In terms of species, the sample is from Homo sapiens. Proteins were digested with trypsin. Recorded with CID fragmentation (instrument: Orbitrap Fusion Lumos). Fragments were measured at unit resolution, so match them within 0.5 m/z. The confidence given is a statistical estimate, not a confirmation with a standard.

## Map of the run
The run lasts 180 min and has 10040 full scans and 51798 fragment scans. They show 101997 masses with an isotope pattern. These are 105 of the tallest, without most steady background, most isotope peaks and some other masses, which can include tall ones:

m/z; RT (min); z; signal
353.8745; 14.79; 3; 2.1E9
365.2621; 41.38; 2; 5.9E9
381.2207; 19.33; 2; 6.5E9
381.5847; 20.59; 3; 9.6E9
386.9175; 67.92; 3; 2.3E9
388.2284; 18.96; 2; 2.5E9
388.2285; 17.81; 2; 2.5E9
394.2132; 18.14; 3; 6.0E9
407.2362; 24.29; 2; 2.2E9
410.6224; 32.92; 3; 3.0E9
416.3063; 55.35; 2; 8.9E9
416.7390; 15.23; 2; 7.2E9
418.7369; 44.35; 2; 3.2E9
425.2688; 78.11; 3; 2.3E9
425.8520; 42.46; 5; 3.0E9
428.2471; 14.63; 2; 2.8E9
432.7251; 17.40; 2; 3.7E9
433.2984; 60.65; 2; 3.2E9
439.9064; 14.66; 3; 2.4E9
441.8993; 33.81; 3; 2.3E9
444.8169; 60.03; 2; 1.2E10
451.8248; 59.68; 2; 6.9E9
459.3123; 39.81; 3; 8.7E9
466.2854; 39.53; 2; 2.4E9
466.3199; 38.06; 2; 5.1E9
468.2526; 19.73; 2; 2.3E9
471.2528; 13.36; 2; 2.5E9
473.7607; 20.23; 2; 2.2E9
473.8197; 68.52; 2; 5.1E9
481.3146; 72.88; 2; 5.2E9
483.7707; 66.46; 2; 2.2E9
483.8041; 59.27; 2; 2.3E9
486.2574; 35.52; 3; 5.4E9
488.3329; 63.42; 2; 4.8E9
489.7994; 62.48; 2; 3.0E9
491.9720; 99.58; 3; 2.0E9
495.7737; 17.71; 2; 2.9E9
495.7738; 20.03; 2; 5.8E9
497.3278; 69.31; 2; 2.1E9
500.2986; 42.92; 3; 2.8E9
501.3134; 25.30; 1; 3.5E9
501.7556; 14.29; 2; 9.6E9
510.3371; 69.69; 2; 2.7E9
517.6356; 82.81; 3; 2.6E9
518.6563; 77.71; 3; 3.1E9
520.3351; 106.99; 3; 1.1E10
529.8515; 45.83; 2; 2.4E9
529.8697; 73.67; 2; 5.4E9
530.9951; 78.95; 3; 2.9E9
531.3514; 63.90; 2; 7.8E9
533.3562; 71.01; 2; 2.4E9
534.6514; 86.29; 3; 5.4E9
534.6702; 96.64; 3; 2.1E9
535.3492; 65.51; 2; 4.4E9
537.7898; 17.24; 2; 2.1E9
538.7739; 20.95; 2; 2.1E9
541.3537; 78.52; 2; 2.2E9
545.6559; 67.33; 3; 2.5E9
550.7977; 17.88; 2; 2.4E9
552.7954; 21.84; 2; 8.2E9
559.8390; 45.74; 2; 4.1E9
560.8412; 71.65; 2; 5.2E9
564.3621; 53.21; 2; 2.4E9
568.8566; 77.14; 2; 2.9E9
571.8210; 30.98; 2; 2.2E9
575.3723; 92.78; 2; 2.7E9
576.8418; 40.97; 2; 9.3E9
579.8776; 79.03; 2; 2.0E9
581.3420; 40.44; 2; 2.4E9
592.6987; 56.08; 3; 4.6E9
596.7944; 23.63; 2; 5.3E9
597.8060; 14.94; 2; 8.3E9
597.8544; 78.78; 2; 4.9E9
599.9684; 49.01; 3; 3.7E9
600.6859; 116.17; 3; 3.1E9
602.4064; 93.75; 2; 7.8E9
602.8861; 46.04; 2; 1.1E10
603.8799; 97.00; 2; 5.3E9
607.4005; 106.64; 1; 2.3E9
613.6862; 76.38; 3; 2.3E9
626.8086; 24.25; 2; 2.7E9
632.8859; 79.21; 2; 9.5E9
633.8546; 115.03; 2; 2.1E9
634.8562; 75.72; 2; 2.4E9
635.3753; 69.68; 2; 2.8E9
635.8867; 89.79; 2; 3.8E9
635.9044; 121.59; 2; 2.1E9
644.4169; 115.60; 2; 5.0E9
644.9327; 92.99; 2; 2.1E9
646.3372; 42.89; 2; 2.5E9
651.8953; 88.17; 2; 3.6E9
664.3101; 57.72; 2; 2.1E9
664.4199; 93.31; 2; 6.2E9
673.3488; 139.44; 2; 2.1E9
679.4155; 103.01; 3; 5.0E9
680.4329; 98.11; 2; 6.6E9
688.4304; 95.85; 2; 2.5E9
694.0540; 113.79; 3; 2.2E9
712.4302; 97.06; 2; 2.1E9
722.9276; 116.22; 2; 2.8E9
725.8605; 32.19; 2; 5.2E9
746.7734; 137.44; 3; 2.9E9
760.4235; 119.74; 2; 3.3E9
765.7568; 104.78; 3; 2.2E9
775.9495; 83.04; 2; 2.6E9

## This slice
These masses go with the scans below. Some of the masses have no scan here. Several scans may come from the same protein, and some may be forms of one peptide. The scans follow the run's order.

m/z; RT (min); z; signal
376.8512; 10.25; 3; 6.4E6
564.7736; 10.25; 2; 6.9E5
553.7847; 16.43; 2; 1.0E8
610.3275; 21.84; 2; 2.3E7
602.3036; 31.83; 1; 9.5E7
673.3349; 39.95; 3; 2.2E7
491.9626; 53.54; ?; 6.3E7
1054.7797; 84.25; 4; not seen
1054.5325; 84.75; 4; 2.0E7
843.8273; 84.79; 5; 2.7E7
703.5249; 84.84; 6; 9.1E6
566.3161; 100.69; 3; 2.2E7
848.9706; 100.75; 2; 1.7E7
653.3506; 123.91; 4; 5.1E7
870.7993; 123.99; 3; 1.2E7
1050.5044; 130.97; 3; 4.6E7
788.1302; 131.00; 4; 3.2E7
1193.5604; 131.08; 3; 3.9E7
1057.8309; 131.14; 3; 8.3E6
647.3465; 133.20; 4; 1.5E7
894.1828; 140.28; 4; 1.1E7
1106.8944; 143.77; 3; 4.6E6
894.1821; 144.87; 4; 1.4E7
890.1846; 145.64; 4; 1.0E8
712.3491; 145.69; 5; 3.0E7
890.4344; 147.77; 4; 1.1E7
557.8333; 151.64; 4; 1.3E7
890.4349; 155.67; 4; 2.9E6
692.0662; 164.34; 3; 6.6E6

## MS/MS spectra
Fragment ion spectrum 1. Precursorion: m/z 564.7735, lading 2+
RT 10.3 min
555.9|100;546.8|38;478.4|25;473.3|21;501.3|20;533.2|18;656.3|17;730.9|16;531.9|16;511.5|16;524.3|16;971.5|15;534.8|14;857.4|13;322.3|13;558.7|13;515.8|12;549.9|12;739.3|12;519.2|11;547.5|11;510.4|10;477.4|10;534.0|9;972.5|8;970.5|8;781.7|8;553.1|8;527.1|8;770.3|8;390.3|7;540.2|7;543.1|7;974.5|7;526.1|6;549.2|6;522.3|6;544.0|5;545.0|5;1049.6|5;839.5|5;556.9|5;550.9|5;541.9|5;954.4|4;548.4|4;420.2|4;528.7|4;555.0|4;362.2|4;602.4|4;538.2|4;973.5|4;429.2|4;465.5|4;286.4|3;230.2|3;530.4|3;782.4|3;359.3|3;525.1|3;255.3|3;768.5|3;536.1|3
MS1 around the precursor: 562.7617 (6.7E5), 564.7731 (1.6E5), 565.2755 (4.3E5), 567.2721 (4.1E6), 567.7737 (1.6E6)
Peak annotations: 555.9 [parent-H2O^2], 473.3 [y4], 656.3 [b3], 857.4 [b5], 739.3 [y6], 527.1 [b2], 770.3 [b4], 390.3 [b1], 839.5 [b5-H2O], 954.4 [b6], 362.2 [a1], 602.4 [y5], 359.3 [y3]
Leading candidate: [TMT6plex]-C[Carbamidomethyl]HENSPR (99%)
From: Phosphatidylinositol 5-phosphate 4-kinase type-2 alpha (PIP4K2A, P48426)

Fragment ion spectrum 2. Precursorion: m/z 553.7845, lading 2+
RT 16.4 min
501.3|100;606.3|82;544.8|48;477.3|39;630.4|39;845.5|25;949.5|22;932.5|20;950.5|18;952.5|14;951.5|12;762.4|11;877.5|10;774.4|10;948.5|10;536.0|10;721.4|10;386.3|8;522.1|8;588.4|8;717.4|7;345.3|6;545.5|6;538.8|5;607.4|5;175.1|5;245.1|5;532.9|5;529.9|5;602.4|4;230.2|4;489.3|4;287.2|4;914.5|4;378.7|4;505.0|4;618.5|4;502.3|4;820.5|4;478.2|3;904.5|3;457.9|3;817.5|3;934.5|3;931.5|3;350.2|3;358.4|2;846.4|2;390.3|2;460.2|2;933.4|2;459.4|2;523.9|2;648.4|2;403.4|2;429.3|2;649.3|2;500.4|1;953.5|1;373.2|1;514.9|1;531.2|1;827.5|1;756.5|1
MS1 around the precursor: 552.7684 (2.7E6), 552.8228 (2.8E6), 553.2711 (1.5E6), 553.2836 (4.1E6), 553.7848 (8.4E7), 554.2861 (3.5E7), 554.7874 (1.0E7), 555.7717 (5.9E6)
Peak annotations: 501.3 [b3], 606.3 [y6], 544.8 [parent-H2O^2], 477.3 [y5], 630.4 [b4], 845.5 [b7], 932.5 [b8], 774.4 [b6], 721.4 [y7], 386.3 [b2], 588.4 [y6-H2O], 717.4 [b5], 607.4 [y6+i], 175.1 [y1], 245.1 [y2-NH3], 602.4 [a4], 287.2 [b1], 914.5 [b8-H2O], 502.3 [b3+i], 820.5 [y8], 478.2 [y5+i], 904.5 [a8], 358.4 [a2], 846.4 [b7+i], 390.3 [y4], 460.2 [y5-NH3], 933.4 [b8+i], 827.5 [b7-H2O]
Leading candidate: [TMT6plex]-GVDESGASR (99%)
From: Heat shock 70 kDa protein 14 (HSPA14, Q0VDF9)

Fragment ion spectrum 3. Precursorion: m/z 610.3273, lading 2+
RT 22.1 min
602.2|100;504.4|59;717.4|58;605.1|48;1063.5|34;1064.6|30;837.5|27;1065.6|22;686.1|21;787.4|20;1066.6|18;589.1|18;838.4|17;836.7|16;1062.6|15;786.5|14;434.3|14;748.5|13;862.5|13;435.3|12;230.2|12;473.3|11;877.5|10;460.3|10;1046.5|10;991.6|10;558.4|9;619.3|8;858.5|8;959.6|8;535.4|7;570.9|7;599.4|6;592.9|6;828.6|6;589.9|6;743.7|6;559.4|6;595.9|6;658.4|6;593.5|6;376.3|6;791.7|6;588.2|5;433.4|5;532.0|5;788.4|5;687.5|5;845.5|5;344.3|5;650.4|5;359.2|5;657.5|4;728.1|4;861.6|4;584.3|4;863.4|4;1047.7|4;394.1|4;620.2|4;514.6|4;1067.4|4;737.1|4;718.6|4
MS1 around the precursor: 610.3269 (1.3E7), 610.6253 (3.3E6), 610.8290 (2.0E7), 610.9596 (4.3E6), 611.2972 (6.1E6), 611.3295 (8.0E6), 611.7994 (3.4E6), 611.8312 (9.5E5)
Peak annotations: 602.2 [parent-NH3^2], 786.5 [b5], 434.3 [y4], 558.4 [b3], 359.2 [b1], 657.5 [b4], 861.6 [y8]
Leading candidate: [TMT6plex]-EAQVEATSR (90%)
From: DNA topoisomerase 3-beta-1 (TOP3B, O95985)

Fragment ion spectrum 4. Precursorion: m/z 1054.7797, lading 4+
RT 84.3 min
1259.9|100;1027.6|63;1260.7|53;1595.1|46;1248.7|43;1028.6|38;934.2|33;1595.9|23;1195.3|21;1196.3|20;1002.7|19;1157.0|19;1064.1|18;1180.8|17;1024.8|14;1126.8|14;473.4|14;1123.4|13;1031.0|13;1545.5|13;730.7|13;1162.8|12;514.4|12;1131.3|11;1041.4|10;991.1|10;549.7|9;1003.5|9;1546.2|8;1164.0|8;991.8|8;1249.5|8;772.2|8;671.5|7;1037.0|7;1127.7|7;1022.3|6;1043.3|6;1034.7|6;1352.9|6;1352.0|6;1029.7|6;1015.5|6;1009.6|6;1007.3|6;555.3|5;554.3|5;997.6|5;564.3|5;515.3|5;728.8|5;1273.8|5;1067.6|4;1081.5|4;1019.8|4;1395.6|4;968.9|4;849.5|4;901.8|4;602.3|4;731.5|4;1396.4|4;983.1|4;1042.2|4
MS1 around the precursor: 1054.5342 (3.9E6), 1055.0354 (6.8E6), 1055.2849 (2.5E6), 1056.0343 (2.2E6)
Peak annotations: 1259.9 [b17^2], 1027.6 [y7], 1595.1 [b25^2], 1028.6 [y7+i], 1126.8 [y8], 473.4 [y2], 730.7 [y4], 514.4 [y7^2], 671.5 [b4-H2O], 1127.7 [y8+i], 1009.6 [y7-H2O], 1067.6 [b14^2], 849.5 [y15^2], 602.3 [y3], 731.5 [y4+i]
Leading candidate: [TMT6plex]-SENEN[Deamidated]QEQIEESK[TMT6plex]EQQEPSSGGSVVPTVQEPK[TMT6plex] (30%) or [TMT6plex]-SEN[Deamidated]ENQEQIEESK[TMT6plex]EQQEPSSGGSVVPTVQEPK[TMT6plex] (25%) or [TMT6plex]-SENENQ[Deamidated]EQIEESK[TMT6plex]EQQEPSSGGSVVPTVQEPK[TMT6plex] (10%) or [TMT6plex]-SENENQEQ[Deamidated]IEESK[TMT6plex]EQQEPSSGGSVVPTVQEPK[TMT6plex] (10%)
From: Protein disulfide-isomerase TMX3 (TMX3, Q96JJ7), if the peptide is right

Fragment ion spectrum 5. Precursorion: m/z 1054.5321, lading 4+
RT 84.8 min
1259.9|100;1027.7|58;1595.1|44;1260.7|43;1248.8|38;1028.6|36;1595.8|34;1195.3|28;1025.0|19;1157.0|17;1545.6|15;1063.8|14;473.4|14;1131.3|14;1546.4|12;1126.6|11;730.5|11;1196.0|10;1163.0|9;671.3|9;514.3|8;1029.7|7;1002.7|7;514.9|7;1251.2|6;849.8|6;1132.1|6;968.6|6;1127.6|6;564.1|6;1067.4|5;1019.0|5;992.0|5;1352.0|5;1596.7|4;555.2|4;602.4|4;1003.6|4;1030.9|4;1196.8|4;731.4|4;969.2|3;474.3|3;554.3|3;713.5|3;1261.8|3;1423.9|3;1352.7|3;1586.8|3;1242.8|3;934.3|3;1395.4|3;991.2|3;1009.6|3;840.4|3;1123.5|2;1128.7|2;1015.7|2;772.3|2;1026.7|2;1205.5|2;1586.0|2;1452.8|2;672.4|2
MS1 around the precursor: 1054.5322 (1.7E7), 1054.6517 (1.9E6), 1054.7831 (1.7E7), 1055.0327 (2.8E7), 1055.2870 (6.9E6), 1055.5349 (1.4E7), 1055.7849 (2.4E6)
Peak annotations: 1259.9 [b17^2], 1027.7 [y7], 1595.1 [b25^2], 1028.6 [y7+i], 1195.3 [b16^2], 1545.6 [b24^2], 473.4 [y2], 1131.3 [b15^2], 1126.6 [y8], 730.5 [y4], 671.3 [b4-H2O], 514.3 [y7^2], 1002.7 [b13^2], 1127.6 [y8+i], 602.4 [y3], 731.4 [y4+i], 474.3 [y2+i], 713.5 [y4-NH3], 1423.9 [b21^2], 1395.4 [b20^2], 1009.6 [y7-H2O]
Leading candidate: [TMT6plex]-SENENQEQIEESK[TMT6plex]EQQEPSSGGSVVPTVQEPK[TMT6plex] (90%)
From: Protein disulfide-isomerase TMX3 (TMX3, Q96JJ7)

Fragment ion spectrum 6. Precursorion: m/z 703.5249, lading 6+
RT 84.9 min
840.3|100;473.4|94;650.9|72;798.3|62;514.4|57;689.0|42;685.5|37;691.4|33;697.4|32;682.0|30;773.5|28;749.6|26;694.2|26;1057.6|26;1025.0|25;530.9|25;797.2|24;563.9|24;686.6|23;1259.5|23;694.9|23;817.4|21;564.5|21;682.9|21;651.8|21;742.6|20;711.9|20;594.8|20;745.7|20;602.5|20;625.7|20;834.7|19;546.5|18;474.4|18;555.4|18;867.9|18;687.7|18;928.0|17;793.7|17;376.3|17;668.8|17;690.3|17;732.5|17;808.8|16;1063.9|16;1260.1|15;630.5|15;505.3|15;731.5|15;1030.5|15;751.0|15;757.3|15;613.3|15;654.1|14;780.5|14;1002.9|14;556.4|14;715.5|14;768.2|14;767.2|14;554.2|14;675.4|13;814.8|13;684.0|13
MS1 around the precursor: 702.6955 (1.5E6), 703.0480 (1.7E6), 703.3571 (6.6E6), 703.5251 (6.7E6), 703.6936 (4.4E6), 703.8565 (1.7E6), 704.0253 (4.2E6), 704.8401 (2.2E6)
Peak annotations: 473.4 [y2], 514.4 [y7^2], 685.5 [y11^2], 602.5 [y3], 474.4 [y2+i], 376.3 [y1]
Leading candidate: [TMT6plex]-SENENQEQIEESK[TMT6plex]EQQEPSSGGSVVPTVQEPK[TMT6plex] isolated at M+1 (85%)
From: Protein disulfide-isomerase TMX3 (TMX3, Q96JJ7)

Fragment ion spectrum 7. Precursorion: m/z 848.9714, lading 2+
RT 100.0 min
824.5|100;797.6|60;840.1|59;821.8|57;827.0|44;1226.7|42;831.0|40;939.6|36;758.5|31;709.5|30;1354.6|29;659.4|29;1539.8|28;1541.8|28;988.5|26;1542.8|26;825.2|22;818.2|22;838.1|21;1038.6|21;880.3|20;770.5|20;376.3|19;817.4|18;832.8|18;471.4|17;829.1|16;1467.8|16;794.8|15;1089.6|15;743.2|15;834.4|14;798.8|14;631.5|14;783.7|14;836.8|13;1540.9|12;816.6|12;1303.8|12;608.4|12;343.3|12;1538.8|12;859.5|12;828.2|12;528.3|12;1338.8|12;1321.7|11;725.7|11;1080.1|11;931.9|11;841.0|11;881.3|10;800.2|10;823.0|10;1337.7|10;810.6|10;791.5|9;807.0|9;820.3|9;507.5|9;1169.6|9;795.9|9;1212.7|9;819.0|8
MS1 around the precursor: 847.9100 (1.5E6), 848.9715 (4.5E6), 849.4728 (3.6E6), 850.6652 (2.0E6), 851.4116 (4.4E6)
Peak annotations: 840.1 [parent-H2O^2], 1226.7 [y9], 939.6 [y6], 758.5 [b5], 709.5 [y4], 1354.6 [y10], 659.4 [b4], 988.5 [b7], 1038.6 [y7], 376.3 [y1], 471.4 [b2], 1089.6 [b8], 631.5 [a4], 1303.8 [b10-H2O], 608.4 [y3], 343.3 [b1], 859.5 [b6], 528.3 [b3], 1321.7 [b10], 1337.7 [y10-NH3], 507.5 [y2], 1169.6 [y8]
Leading candidate: [TMT6plex]-LQGMVTETTMK[TMT6plex] (99%)
From: Kinesin-like protein KIF23 (KIF23, Q02241)

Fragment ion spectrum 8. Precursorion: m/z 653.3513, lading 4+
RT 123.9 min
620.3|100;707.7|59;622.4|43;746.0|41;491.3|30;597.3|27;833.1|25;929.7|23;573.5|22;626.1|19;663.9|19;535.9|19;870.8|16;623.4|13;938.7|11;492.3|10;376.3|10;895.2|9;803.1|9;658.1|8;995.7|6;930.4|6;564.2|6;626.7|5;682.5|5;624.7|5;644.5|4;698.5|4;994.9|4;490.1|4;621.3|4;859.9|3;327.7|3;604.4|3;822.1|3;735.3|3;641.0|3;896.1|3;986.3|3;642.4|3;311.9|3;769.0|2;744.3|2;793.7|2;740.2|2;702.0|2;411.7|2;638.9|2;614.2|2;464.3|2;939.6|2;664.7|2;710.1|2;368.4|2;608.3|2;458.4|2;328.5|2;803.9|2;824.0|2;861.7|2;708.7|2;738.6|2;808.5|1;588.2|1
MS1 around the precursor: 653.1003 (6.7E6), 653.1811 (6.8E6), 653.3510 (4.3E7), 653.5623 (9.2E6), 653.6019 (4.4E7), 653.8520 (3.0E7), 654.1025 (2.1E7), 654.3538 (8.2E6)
Peak annotations: 707.7 [b14^3], 622.4 [y3], 491.3 [y2], 929.7 [b12-H2O^2], 573.5 [b5^2 or b10^3], 626.1 [b12^3], 663.9 [b13^3], 535.9 [b9^3], 623.4 [y3+i], 938.7 [b12^2], 492.3 [y2+i], 376.3 [y1], 895.2 [b11^2], 803.1 [b9^2], 698.5 [b2-H2O], 604.4 [y3-H2O], 735.3 [y4], 311.9 [y3^2]
Leading candidate: [TMT6plex]-EK[TMT6plex]EHYC[Carbamidomethyl]LADLASLMDK[TMT6plex] (99%)
From: Small ribosomal subunit protein mS27 (MRPS27, Q92552)

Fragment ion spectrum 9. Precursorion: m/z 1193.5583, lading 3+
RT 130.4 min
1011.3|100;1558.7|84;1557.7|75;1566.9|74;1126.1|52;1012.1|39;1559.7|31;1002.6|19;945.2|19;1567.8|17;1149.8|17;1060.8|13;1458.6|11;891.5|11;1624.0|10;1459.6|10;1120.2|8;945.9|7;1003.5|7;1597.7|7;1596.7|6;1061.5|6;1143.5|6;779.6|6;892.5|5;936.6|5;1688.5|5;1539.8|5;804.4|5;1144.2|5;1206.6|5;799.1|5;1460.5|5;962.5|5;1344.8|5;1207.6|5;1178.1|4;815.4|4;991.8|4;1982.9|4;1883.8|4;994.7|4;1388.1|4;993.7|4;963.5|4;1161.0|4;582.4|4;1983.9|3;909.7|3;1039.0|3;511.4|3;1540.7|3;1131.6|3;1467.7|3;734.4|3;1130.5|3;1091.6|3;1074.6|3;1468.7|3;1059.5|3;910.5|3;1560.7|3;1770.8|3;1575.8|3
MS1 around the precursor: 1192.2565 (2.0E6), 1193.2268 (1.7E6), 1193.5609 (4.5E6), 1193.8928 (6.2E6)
Peak annotations: no assignments
Leading candidate: no reliable match

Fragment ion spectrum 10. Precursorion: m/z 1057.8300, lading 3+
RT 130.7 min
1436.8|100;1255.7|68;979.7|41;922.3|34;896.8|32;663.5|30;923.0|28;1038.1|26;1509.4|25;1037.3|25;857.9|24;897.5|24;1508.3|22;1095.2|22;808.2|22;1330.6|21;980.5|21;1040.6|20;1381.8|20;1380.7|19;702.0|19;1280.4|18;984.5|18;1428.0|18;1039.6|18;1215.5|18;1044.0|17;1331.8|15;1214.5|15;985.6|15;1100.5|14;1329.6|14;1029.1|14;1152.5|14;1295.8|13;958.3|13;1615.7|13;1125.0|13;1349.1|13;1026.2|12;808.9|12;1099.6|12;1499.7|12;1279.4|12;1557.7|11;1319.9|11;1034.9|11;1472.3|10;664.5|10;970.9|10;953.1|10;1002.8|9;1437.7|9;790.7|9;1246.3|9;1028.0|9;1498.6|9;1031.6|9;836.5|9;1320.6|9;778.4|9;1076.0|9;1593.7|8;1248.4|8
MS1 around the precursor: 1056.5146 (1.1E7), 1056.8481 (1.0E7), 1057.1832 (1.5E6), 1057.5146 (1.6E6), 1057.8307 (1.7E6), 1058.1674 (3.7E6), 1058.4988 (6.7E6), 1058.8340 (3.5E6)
Peak annotations: no assignments
Leading candidate: none found

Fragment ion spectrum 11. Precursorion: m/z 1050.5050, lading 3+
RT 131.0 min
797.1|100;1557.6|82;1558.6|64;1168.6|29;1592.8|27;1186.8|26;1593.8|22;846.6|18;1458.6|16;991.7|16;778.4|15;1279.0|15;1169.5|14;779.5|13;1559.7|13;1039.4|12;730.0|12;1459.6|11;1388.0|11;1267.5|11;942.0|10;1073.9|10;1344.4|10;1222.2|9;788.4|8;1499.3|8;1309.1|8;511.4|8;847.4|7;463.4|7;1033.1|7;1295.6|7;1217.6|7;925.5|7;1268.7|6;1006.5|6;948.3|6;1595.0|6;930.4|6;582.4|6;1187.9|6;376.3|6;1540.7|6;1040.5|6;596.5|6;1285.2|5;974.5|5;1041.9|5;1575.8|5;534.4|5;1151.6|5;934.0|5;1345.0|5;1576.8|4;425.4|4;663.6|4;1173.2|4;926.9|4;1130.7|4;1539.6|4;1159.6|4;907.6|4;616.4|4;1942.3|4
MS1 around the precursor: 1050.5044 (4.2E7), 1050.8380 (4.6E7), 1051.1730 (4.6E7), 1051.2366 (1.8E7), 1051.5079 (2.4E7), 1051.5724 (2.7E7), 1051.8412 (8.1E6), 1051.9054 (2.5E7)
Peak annotations: 797.1 [y12^2], 1557.6 [b13], 1558.6 [b13+i], 1168.6 [y8], 1592.8 [y12], 1186.8 [b20^2], 1593.8 [y12+i], 846.6 [y13^2], 1458.6 [b12], 991.7 [b17^2], 778.4 [y5], 1169.5 [y8+i], 1039.4 [y7], 730.0 [b12^2], 1459.6 [b12+i], 1388.0 [b24^2], 1267.5 [y9], 942.0 [b16^2], 1344.4 [b23^2], 788.4 [y12-NH3^2 or y12-H2O^2], 511.4 [b3], 925.5 [y6], 1268.7 [y9+i], 582.4 [b4], 376.3 [y1], 1040.5 [y7+i], 1575.8 [y12-NH3], 534.4 [y3], 1576.8 [y12-NH3+i], 1539.6 [b13-H2O]
Leading candidate: [TMT6plex]-APLATGEDDDDEVPDLVENFDEASK[TMT6plex] (99%)
From: Transcription factor BTF3 (BTF3, P20290)

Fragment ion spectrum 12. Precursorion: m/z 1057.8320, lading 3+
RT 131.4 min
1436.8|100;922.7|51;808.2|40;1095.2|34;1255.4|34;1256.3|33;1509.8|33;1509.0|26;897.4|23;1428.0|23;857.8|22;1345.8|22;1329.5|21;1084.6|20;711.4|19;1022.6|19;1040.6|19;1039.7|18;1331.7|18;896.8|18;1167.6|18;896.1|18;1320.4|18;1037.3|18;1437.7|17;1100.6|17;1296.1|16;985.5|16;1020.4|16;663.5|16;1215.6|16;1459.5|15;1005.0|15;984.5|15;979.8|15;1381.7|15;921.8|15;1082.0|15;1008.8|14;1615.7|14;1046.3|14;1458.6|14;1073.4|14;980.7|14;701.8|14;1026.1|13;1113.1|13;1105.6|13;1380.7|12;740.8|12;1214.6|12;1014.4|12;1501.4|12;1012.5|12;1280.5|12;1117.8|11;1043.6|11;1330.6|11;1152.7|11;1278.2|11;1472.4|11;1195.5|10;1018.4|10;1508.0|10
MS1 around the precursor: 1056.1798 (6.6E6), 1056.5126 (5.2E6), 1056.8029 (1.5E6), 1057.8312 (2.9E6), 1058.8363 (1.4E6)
Peak annotations: 808.2 [y12^2], 1255.4 [b21^2], 1329.5 [b11], 1039.7 [y7], 896.8 [b15^2], 1037.3 [y16^2], 663.5 [y4], 1459.5 [b12+i], 984.5 [b8], 979.8 [y15^2], 1458.6 [b12], 1380.7 [y10], 1214.6 [b10], 1330.6 [b11+i]
Leading candidate: [TMT6plex]-APLATGEDDDDEVPDLVENFDEASK[TMT6plex] and a sodium ion in place of a proton (+21.982 Da), position not fixed by the fragments (40%)
From: Transcription factor BTF3 (BTF3, P20290), if the peptide is right

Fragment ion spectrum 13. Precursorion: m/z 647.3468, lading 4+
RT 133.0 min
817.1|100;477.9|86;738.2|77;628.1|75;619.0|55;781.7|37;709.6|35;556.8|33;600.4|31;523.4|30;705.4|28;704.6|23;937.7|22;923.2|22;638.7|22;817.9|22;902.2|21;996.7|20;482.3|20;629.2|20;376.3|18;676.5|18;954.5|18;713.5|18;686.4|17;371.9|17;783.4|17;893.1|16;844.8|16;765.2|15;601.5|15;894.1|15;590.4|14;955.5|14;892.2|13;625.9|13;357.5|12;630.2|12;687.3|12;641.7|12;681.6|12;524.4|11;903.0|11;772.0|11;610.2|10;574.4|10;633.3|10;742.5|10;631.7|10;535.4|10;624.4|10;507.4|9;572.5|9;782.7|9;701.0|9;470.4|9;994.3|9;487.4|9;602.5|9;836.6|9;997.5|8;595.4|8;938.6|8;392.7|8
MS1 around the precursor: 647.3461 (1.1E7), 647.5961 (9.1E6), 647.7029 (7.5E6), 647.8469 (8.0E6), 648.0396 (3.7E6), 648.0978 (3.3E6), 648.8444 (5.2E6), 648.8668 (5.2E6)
Peak annotations: no assignments
Leading candidate: no reliable match

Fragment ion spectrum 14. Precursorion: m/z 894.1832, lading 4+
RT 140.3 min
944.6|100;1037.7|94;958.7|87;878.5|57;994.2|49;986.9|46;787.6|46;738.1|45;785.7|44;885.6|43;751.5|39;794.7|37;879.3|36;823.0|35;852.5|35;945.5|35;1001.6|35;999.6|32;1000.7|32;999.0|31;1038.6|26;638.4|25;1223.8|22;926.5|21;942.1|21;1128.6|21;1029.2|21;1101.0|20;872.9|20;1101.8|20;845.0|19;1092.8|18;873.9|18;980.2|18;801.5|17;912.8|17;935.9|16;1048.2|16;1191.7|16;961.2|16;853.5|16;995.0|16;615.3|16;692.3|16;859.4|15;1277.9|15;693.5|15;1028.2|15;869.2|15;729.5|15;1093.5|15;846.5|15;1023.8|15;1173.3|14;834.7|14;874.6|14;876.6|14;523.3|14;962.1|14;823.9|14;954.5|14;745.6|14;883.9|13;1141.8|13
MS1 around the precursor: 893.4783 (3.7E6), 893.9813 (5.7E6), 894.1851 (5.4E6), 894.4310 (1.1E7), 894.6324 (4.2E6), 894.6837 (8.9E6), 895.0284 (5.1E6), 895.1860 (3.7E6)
Peak annotations: 944.6 [y14^2], 1037.7 [y16^2], 994.2 [y15^2], 787.6 [y11^2], 738.1 [y10^2], 751.5 [b5], 823.0 [y12^2], 852.5 [b6], 945.5 [y6], 999.6 [b7], 999.0 [b24^3], 638.4 [b4], 1223.8 [y19^2], 942.1 [y22^3], 1128.6 [b8], 853.5 [b6+i], 615.3 [y8^2], 693.5 [y4], 1173.3 [b19^2]
Leading candidate: [TMT6plex]-GFGFITFEDEQSVDQAVNMHFHDIM[Oxidation]GK[TMT6plex] (99%)
From: DAZ-associated protein 1 (DAZAP1, Q96EP5)

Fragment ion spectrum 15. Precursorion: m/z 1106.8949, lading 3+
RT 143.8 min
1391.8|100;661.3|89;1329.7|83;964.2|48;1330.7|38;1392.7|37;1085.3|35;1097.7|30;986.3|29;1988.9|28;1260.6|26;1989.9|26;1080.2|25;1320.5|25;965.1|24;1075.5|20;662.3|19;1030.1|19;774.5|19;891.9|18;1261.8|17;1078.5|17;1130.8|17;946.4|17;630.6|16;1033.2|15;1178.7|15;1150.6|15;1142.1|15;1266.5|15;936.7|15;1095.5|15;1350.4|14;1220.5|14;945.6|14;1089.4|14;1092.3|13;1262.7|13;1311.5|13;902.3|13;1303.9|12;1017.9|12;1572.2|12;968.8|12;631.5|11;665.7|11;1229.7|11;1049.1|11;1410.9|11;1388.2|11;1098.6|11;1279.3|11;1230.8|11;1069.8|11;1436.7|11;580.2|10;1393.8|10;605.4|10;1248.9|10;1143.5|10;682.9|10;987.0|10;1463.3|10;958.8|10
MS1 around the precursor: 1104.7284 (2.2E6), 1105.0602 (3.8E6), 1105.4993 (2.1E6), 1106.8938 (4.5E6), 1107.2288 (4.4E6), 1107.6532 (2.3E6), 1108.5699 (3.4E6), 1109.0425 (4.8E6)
Peak annotations: 1391.8 [b11], 661.3 [y5], 1329.7 [y11], 964.2 [y16^2], 1330.7 [y11+i], 1392.7 [b11+i], 986.3 [b16-H2O^2], 1988.9 [b16], 1260.6 [b10], 1989.9 [b16+i], 662.3 [y5+i], 774.5 [y6], 1261.8 [b10+i], 936.7 [b15-H2O^2], 945.6 [b15^2], 902.3 [b14^2], 1572.2 [b26^2], 1388.2 [y24^2]
Leading candidate: [TMT6plex]-TVLSPGFTEVMPWQSVPLEESLPTC[Carbamidomethyl]QR isolated at M+1 (90%)
From: DNA topoisomerase 3-beta-1 (TOP3B, O95985)

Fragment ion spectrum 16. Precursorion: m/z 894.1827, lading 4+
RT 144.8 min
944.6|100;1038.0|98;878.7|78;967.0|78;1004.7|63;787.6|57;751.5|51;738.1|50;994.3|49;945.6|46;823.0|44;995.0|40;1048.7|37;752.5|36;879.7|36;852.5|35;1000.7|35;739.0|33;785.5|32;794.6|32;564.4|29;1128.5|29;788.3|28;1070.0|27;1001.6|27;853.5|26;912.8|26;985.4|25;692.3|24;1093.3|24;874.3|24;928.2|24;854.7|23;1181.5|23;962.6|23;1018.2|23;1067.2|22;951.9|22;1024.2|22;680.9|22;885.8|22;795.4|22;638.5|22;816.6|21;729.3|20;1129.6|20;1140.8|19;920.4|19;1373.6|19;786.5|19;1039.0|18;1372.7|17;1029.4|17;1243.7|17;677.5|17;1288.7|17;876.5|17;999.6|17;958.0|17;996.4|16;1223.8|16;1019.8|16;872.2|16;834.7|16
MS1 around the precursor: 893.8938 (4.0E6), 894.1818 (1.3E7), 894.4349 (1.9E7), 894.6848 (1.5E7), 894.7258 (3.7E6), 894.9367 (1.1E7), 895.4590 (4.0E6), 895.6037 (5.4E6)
The same precursor as scan 14, but 5 min later. A modification may sit on another residue here, which would move the fragments between the two sites. The peaks in common include that scan's b7, b8, y10^2, y11^2, y12^2, y14^2, y15^2 and y19^2.
Peak annotations: 944.6 [y14^2], 787.6 [y11^2], 751.5 [b5], 738.1 [y10^2], 994.3 [y15^2], 823.0 [y12^2], 852.5 [b6], 564.4 [y3], 1128.5 [b8], 692.3 [y16^3], 1181.5 [b19^2], 680.9 [y9^2], 638.5 [b4], 1129.6 [b8+i], 1373.6 [b10+i], 1372.7 [b10], 1243.7 [b9], 677.5 [y4], 999.6 [b7], 1223.8 [y19^2]
Leading candidate: [TMT6plex]-GFGFITFEDEQSVDQAVNM[Oxidation]HFHDIMGK[TMT6plex] (70%) or [TMT6plex]-GFGFITFEDEQSVDQAVNMHFHDIM[Oxidation]GK[TMT6plex] (20%)
From: DAZ-associated protein 1 (DAZAP1, Q96EP5)

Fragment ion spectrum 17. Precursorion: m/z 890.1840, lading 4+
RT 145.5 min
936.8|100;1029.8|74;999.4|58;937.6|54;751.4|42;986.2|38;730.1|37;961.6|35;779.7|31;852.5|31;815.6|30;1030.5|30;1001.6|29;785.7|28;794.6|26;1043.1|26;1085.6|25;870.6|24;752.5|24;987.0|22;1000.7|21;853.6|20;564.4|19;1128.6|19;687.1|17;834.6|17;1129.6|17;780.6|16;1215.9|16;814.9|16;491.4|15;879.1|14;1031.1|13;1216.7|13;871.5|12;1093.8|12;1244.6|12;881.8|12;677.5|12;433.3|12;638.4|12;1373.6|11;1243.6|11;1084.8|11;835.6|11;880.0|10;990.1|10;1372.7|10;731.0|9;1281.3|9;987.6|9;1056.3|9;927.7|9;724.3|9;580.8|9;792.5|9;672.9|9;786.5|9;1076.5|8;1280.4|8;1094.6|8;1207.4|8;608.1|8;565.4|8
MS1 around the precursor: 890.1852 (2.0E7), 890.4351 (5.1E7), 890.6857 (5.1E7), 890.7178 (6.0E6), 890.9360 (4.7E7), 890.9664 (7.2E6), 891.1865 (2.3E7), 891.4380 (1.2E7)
Relative to scan 14, the neutral mass is about 16.00 Da lighter. Shared peaks include scan 14's b4, b5, b6 and b8. Shifted by that mass, divided by the ion's charge: that scan's y4 to 677.5, y11^2 to 779.7, y15^2 to 986.2, y16^2 to 1029.8, y19^2 to 1215.9.
Peak annotations: 936.8 [y14^2 or y22^3], 1029.8 [y16^2], 751.4 [b5], 986.2 [y15^2], 779.7 [y11^2], 852.5 [b6], 752.5 [b5+i], 853.6 [b6+i], 564.4 [y3], 1128.6 [b8], 1129.6 [b8+i], 1215.9 [y19^2], 491.4 [b3], 879.1 [y13^2], 1093.8 [y17^2], 677.5 [y4], 433.3 [y2], 638.4 [b4], 1243.6 [b9], 1372.7 [b10], 792.5 [y5], 672.9 [y9^2], 1076.5 [y7], 1280.4 [y20^2], 565.4 [y3+i]
Leading candidate: [TMT6plex]-GFGFITFEDEQSVDQAVNMHFHDIMGK[TMT6plex] (99%)
From: DAZ-associated protein 1 (DAZAP1, Q96EP5)

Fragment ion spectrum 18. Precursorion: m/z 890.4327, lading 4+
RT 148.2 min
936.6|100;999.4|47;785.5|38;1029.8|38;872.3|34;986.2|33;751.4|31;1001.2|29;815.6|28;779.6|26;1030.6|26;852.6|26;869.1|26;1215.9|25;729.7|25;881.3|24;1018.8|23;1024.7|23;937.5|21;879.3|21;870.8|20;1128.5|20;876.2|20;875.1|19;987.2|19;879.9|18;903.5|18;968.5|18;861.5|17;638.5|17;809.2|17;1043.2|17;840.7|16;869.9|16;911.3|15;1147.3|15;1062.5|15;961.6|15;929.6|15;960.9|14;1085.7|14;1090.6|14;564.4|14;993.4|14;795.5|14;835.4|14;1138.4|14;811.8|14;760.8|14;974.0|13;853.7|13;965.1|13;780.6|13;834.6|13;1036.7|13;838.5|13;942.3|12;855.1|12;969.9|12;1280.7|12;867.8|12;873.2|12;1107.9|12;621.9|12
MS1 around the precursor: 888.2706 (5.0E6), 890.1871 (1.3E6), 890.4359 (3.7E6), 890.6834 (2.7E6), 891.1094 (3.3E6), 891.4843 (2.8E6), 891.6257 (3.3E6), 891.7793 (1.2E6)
Peak annotations: 936.6 [y14^2 or y22^3], 999.4 [b7], 1029.8 [y16^2], 986.2 [y15^2], 751.4 [b5], 1001.2 [b16^2], 852.6 [b6], 879.3 [y13^2], 1128.5 [b8], 929.6 [y6], 564.4 [y3], 853.7 [b6+i], 1280.7 [y20^2]
Leading candidate: [TMT6plex]-GFGFITFEDEQSVDQAVN[Deamidated]MHFHDIMGK[TMT6plex] (35%) or [TMT6plex]-GFGFITFEDEQSVDQAVNMHFHDIMGK[TMT6plex] isolated at M+1 (35%) or [TMT6plex]-GFGFITFEDEQSVDQ[Deamidated]AVNMHFHDIMGK[TMT6plex] (15%) or [TMT6plex]-GFGFITFEDEQ[Deamidated]SVDQAVNMHFHDIMGK[TMT6plex] (10%)
From: DAZ-associated protein 1 (DAZAP1, Q96EP5)

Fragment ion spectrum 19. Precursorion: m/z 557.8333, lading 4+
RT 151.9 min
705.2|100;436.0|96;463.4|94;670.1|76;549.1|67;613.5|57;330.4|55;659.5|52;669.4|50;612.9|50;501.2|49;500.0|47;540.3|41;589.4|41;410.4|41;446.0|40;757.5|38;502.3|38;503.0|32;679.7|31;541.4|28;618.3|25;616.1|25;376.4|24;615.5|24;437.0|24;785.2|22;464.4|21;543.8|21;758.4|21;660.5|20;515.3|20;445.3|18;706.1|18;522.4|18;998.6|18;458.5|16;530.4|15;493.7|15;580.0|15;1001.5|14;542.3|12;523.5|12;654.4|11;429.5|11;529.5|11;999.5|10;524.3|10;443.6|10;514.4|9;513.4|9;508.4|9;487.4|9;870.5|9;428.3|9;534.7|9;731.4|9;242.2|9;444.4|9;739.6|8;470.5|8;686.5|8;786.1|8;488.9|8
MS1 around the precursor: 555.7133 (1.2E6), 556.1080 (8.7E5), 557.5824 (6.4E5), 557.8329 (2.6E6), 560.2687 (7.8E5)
Peak annotations: 705.2 [b11^2], 463.4 [y2], 330.4 [y4^2], 659.5 [y4], 669.4 [b10^2], 612.9 [b9^2], 410.4 [y5^2], 446.0 [y6^2], 757.5 [b5], 679.7 [y10^2], 376.4 [y1], 615.5 [y9^2], 785.2 [b12^2], 464.4 [y2+i], 758.4 [b5+i], 660.5 [y4+i], 998.6 [b7], 999.5 [b7+i], 870.5 [b6], 686.5 [b4]
Leading candidate: [TMT6plex]-LEDVALQILLAC[Carbamidomethyl]PVSK[TMT6plex] isolated at M+1 (99%)
From: Leucine-rich PPR motif-containing protein, mitochondrial (LRPPRC, P42704)

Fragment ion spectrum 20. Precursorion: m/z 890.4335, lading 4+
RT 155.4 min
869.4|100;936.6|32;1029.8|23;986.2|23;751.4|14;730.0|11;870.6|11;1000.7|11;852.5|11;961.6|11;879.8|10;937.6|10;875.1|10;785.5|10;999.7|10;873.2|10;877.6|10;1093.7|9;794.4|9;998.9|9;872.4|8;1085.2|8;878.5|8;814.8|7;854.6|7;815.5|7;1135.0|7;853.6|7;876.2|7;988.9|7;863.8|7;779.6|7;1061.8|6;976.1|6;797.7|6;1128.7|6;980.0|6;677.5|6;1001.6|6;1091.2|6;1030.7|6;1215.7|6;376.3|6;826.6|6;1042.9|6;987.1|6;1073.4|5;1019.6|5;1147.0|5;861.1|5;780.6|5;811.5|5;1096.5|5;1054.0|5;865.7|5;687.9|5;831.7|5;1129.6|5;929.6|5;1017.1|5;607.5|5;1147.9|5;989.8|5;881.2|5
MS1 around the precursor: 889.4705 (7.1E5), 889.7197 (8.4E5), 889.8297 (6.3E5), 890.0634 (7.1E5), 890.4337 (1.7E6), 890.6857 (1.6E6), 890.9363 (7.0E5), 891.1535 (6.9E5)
Peak annotations: 936.6 [y14^2], 1029.8 [y16^2], 986.2 [y15^2], 751.4 [b5], 730.0 [y10^2], 852.5 [b6], 999.7 [b7], 1093.7 [y17^2], 794.4 [b12^2], 998.9 [b24^3], 853.6 [b6+i], 1128.7 [b8], 677.5 [y4], 376.3 [y1], 1129.6 [b8+i], 929.6 [y6]
Leading candidate: [TMT6plex]-GFGFITFEDEQSVDQAVNMHFHDIMGK[TMT6plex] isolated at M+1 (85%)
From: DAZ-associated protein 1 (DAZAP1, Q96EP5)

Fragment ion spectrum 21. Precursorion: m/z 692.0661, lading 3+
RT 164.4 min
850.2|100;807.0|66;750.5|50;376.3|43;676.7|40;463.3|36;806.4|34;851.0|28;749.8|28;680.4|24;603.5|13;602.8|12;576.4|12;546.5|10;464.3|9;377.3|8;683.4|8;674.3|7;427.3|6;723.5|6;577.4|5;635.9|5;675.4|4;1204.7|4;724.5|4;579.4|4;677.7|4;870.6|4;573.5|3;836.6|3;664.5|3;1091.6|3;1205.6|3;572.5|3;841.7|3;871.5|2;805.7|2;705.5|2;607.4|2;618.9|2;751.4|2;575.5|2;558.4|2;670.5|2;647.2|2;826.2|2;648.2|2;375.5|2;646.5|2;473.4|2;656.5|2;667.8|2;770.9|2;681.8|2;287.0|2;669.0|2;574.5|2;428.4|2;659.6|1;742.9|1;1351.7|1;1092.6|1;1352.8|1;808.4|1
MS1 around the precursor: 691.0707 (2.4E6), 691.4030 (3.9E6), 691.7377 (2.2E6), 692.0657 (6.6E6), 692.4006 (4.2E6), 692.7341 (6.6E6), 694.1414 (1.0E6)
Peak annotations: 850.2 [b12^2], 376.3 [y1], 676.7 [b9^2], 463.3 [y2], 806.4 [b11^2], 749.8 [b10^2], 602.8 [b8^2], 576.4 [y3], 546.5 [b7^2], 464.3 [y2+i], 377.3 [y1+i], 723.5 [y4], 577.4 [y3+i], 1204.7 [b8], 870.6 [y5], 1091.6 [b7], 1205.6 [b8+i], 871.5 [y5+i], 705.5 [y4-H2O], 1092.6 [b7+i]
Leading candidate: [TMT6plex]-LEIYEDVLFFLSK[TMT6plex] (90%)
From: Pre-mRNA-processing factor 40 homolog A (PRPF40A, O75400)

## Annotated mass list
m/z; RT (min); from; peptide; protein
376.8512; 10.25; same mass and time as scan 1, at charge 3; [TMT6plex]-C[Carbamidomethyl]HENSPR; PIP4K2A
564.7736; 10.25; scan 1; [TMT6plex]-C[Carbamidomethyl]HENSPR; PIP4K2A
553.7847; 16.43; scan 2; [TMT6plex]-GVDESGASR; HSPA14
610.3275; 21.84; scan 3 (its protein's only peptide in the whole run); [TMT6plex]-EAQVEATSR; TOP3B (rests on one peptide)
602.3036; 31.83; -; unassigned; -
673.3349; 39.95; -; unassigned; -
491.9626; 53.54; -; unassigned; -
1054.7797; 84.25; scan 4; [TMT6plex]-SENEN[Deamidated]QEQIEESK[TMT6plex]EQQEPSSGGSVVPTVQEPK[TMT6plex] (only a guess); TMX3, if the peptide is right
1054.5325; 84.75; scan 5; [TMT6plex]-SENENQEQIEESK[TMT6plex]EQQEPSSGGSVVPTVQEPK[TMT6plex]; TMX3
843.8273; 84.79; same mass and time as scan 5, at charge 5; [TMT6plex]-SENENQEQIEESK[TMT6plex]EQQEPSSGGSVVPTVQEPK[TMT6plex]; TMX3
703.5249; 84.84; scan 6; [TMT6plex]-SENENQEQIEESK[TMT6plex]EQQEPSSGGSVVPTVQEPK[TMT6plex] isolated at M+1; TMX3
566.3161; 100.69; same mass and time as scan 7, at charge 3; [TMT6plex]-LQGMVTETTMK[TMT6plex]; KIF23
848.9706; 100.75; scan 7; [TMT6plex]-LQGMVTETTMK[TMT6plex]; KIF23
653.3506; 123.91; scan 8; [TMT6plex]-EK[TMT6plex]EHYC[Carbamidomethyl]LADLASLMDK[TMT6plex]; MRPS27
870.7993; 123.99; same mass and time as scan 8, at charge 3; [TMT6plex]-EK[TMT6plex]EHYC[Carbamidomethyl]LADLASLMDK[TMT6plex]; MRPS27
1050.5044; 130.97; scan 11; [TMT6plex]-APLATGEDDDDEVPDLVENFDEASK[TMT6plex]; BTF3
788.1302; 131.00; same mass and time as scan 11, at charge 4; [TMT6plex]-APLATGEDDDDEVPDLVENFDEASK[TMT6plex]; BTF3
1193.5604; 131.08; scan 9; unassigned; -
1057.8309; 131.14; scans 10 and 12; [TMT6plex]-APLATGEDDDDEVPDLVENFDEASK[TMT6plex] with a sodium ion in place of a proton (+21.982 Da) (unlocalised) (only a guess); BTF3, if the peptide is right
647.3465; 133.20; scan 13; unassigned; -
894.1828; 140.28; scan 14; [TMT6plex]-GFGFITFEDEQSVDQAVNMHFHDIM[Oxidation]GK[TMT6plex]; DAZAP1
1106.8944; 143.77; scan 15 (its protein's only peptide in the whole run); [TMT6plex]-TVLSPGFTEVMPWQSVPLEESLPTC[Carbamidomethyl]QR isolated at M+1; TOP3B (rests on one peptide)
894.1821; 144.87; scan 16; [TMT6plex]-GFGFITFEDEQSVDQAVNM[Oxidation]HFHDIMGK[TMT6plex] (site uncertain); DAZAP1
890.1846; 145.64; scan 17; [TMT6plex]-GFGFITFEDEQSVDQAVNMHFHDIMGK[TMT6plex]; DAZAP1
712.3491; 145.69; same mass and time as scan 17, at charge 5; [TMT6plex]-GFGFITFEDEQSVDQAVNMHFHDIMGK[TMT6plex]; DAZAP1
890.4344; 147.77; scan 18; [TMT6plex]-GFGFITFEDEQSVDQAVN[Deamidated]MHFHDIMGK[TMT6plex] (modification uncertain); DAZAP1
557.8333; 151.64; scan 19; [TMT6plex]-LEDVALQILLAC[Carbamidomethyl]PVSK[TMT6plex] isolated at M+1; LRPPRC
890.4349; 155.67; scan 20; [TMT6plex]-GFGFITFEDEQSVDQAVNMHFHDIMGK[TMT6plex] isolated at M+1; DAZAP1
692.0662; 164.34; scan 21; [TMT6plex]-LEIYEDVLFFLSK[TMT6plex]; PRPF40A

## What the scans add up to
- Scans 3 and 15: 2 peptides of DNA topoisomerase 3-beta-1 (TOP3B, O95985). These scans cover residues 282-290 and 446-472 of its 862 residues.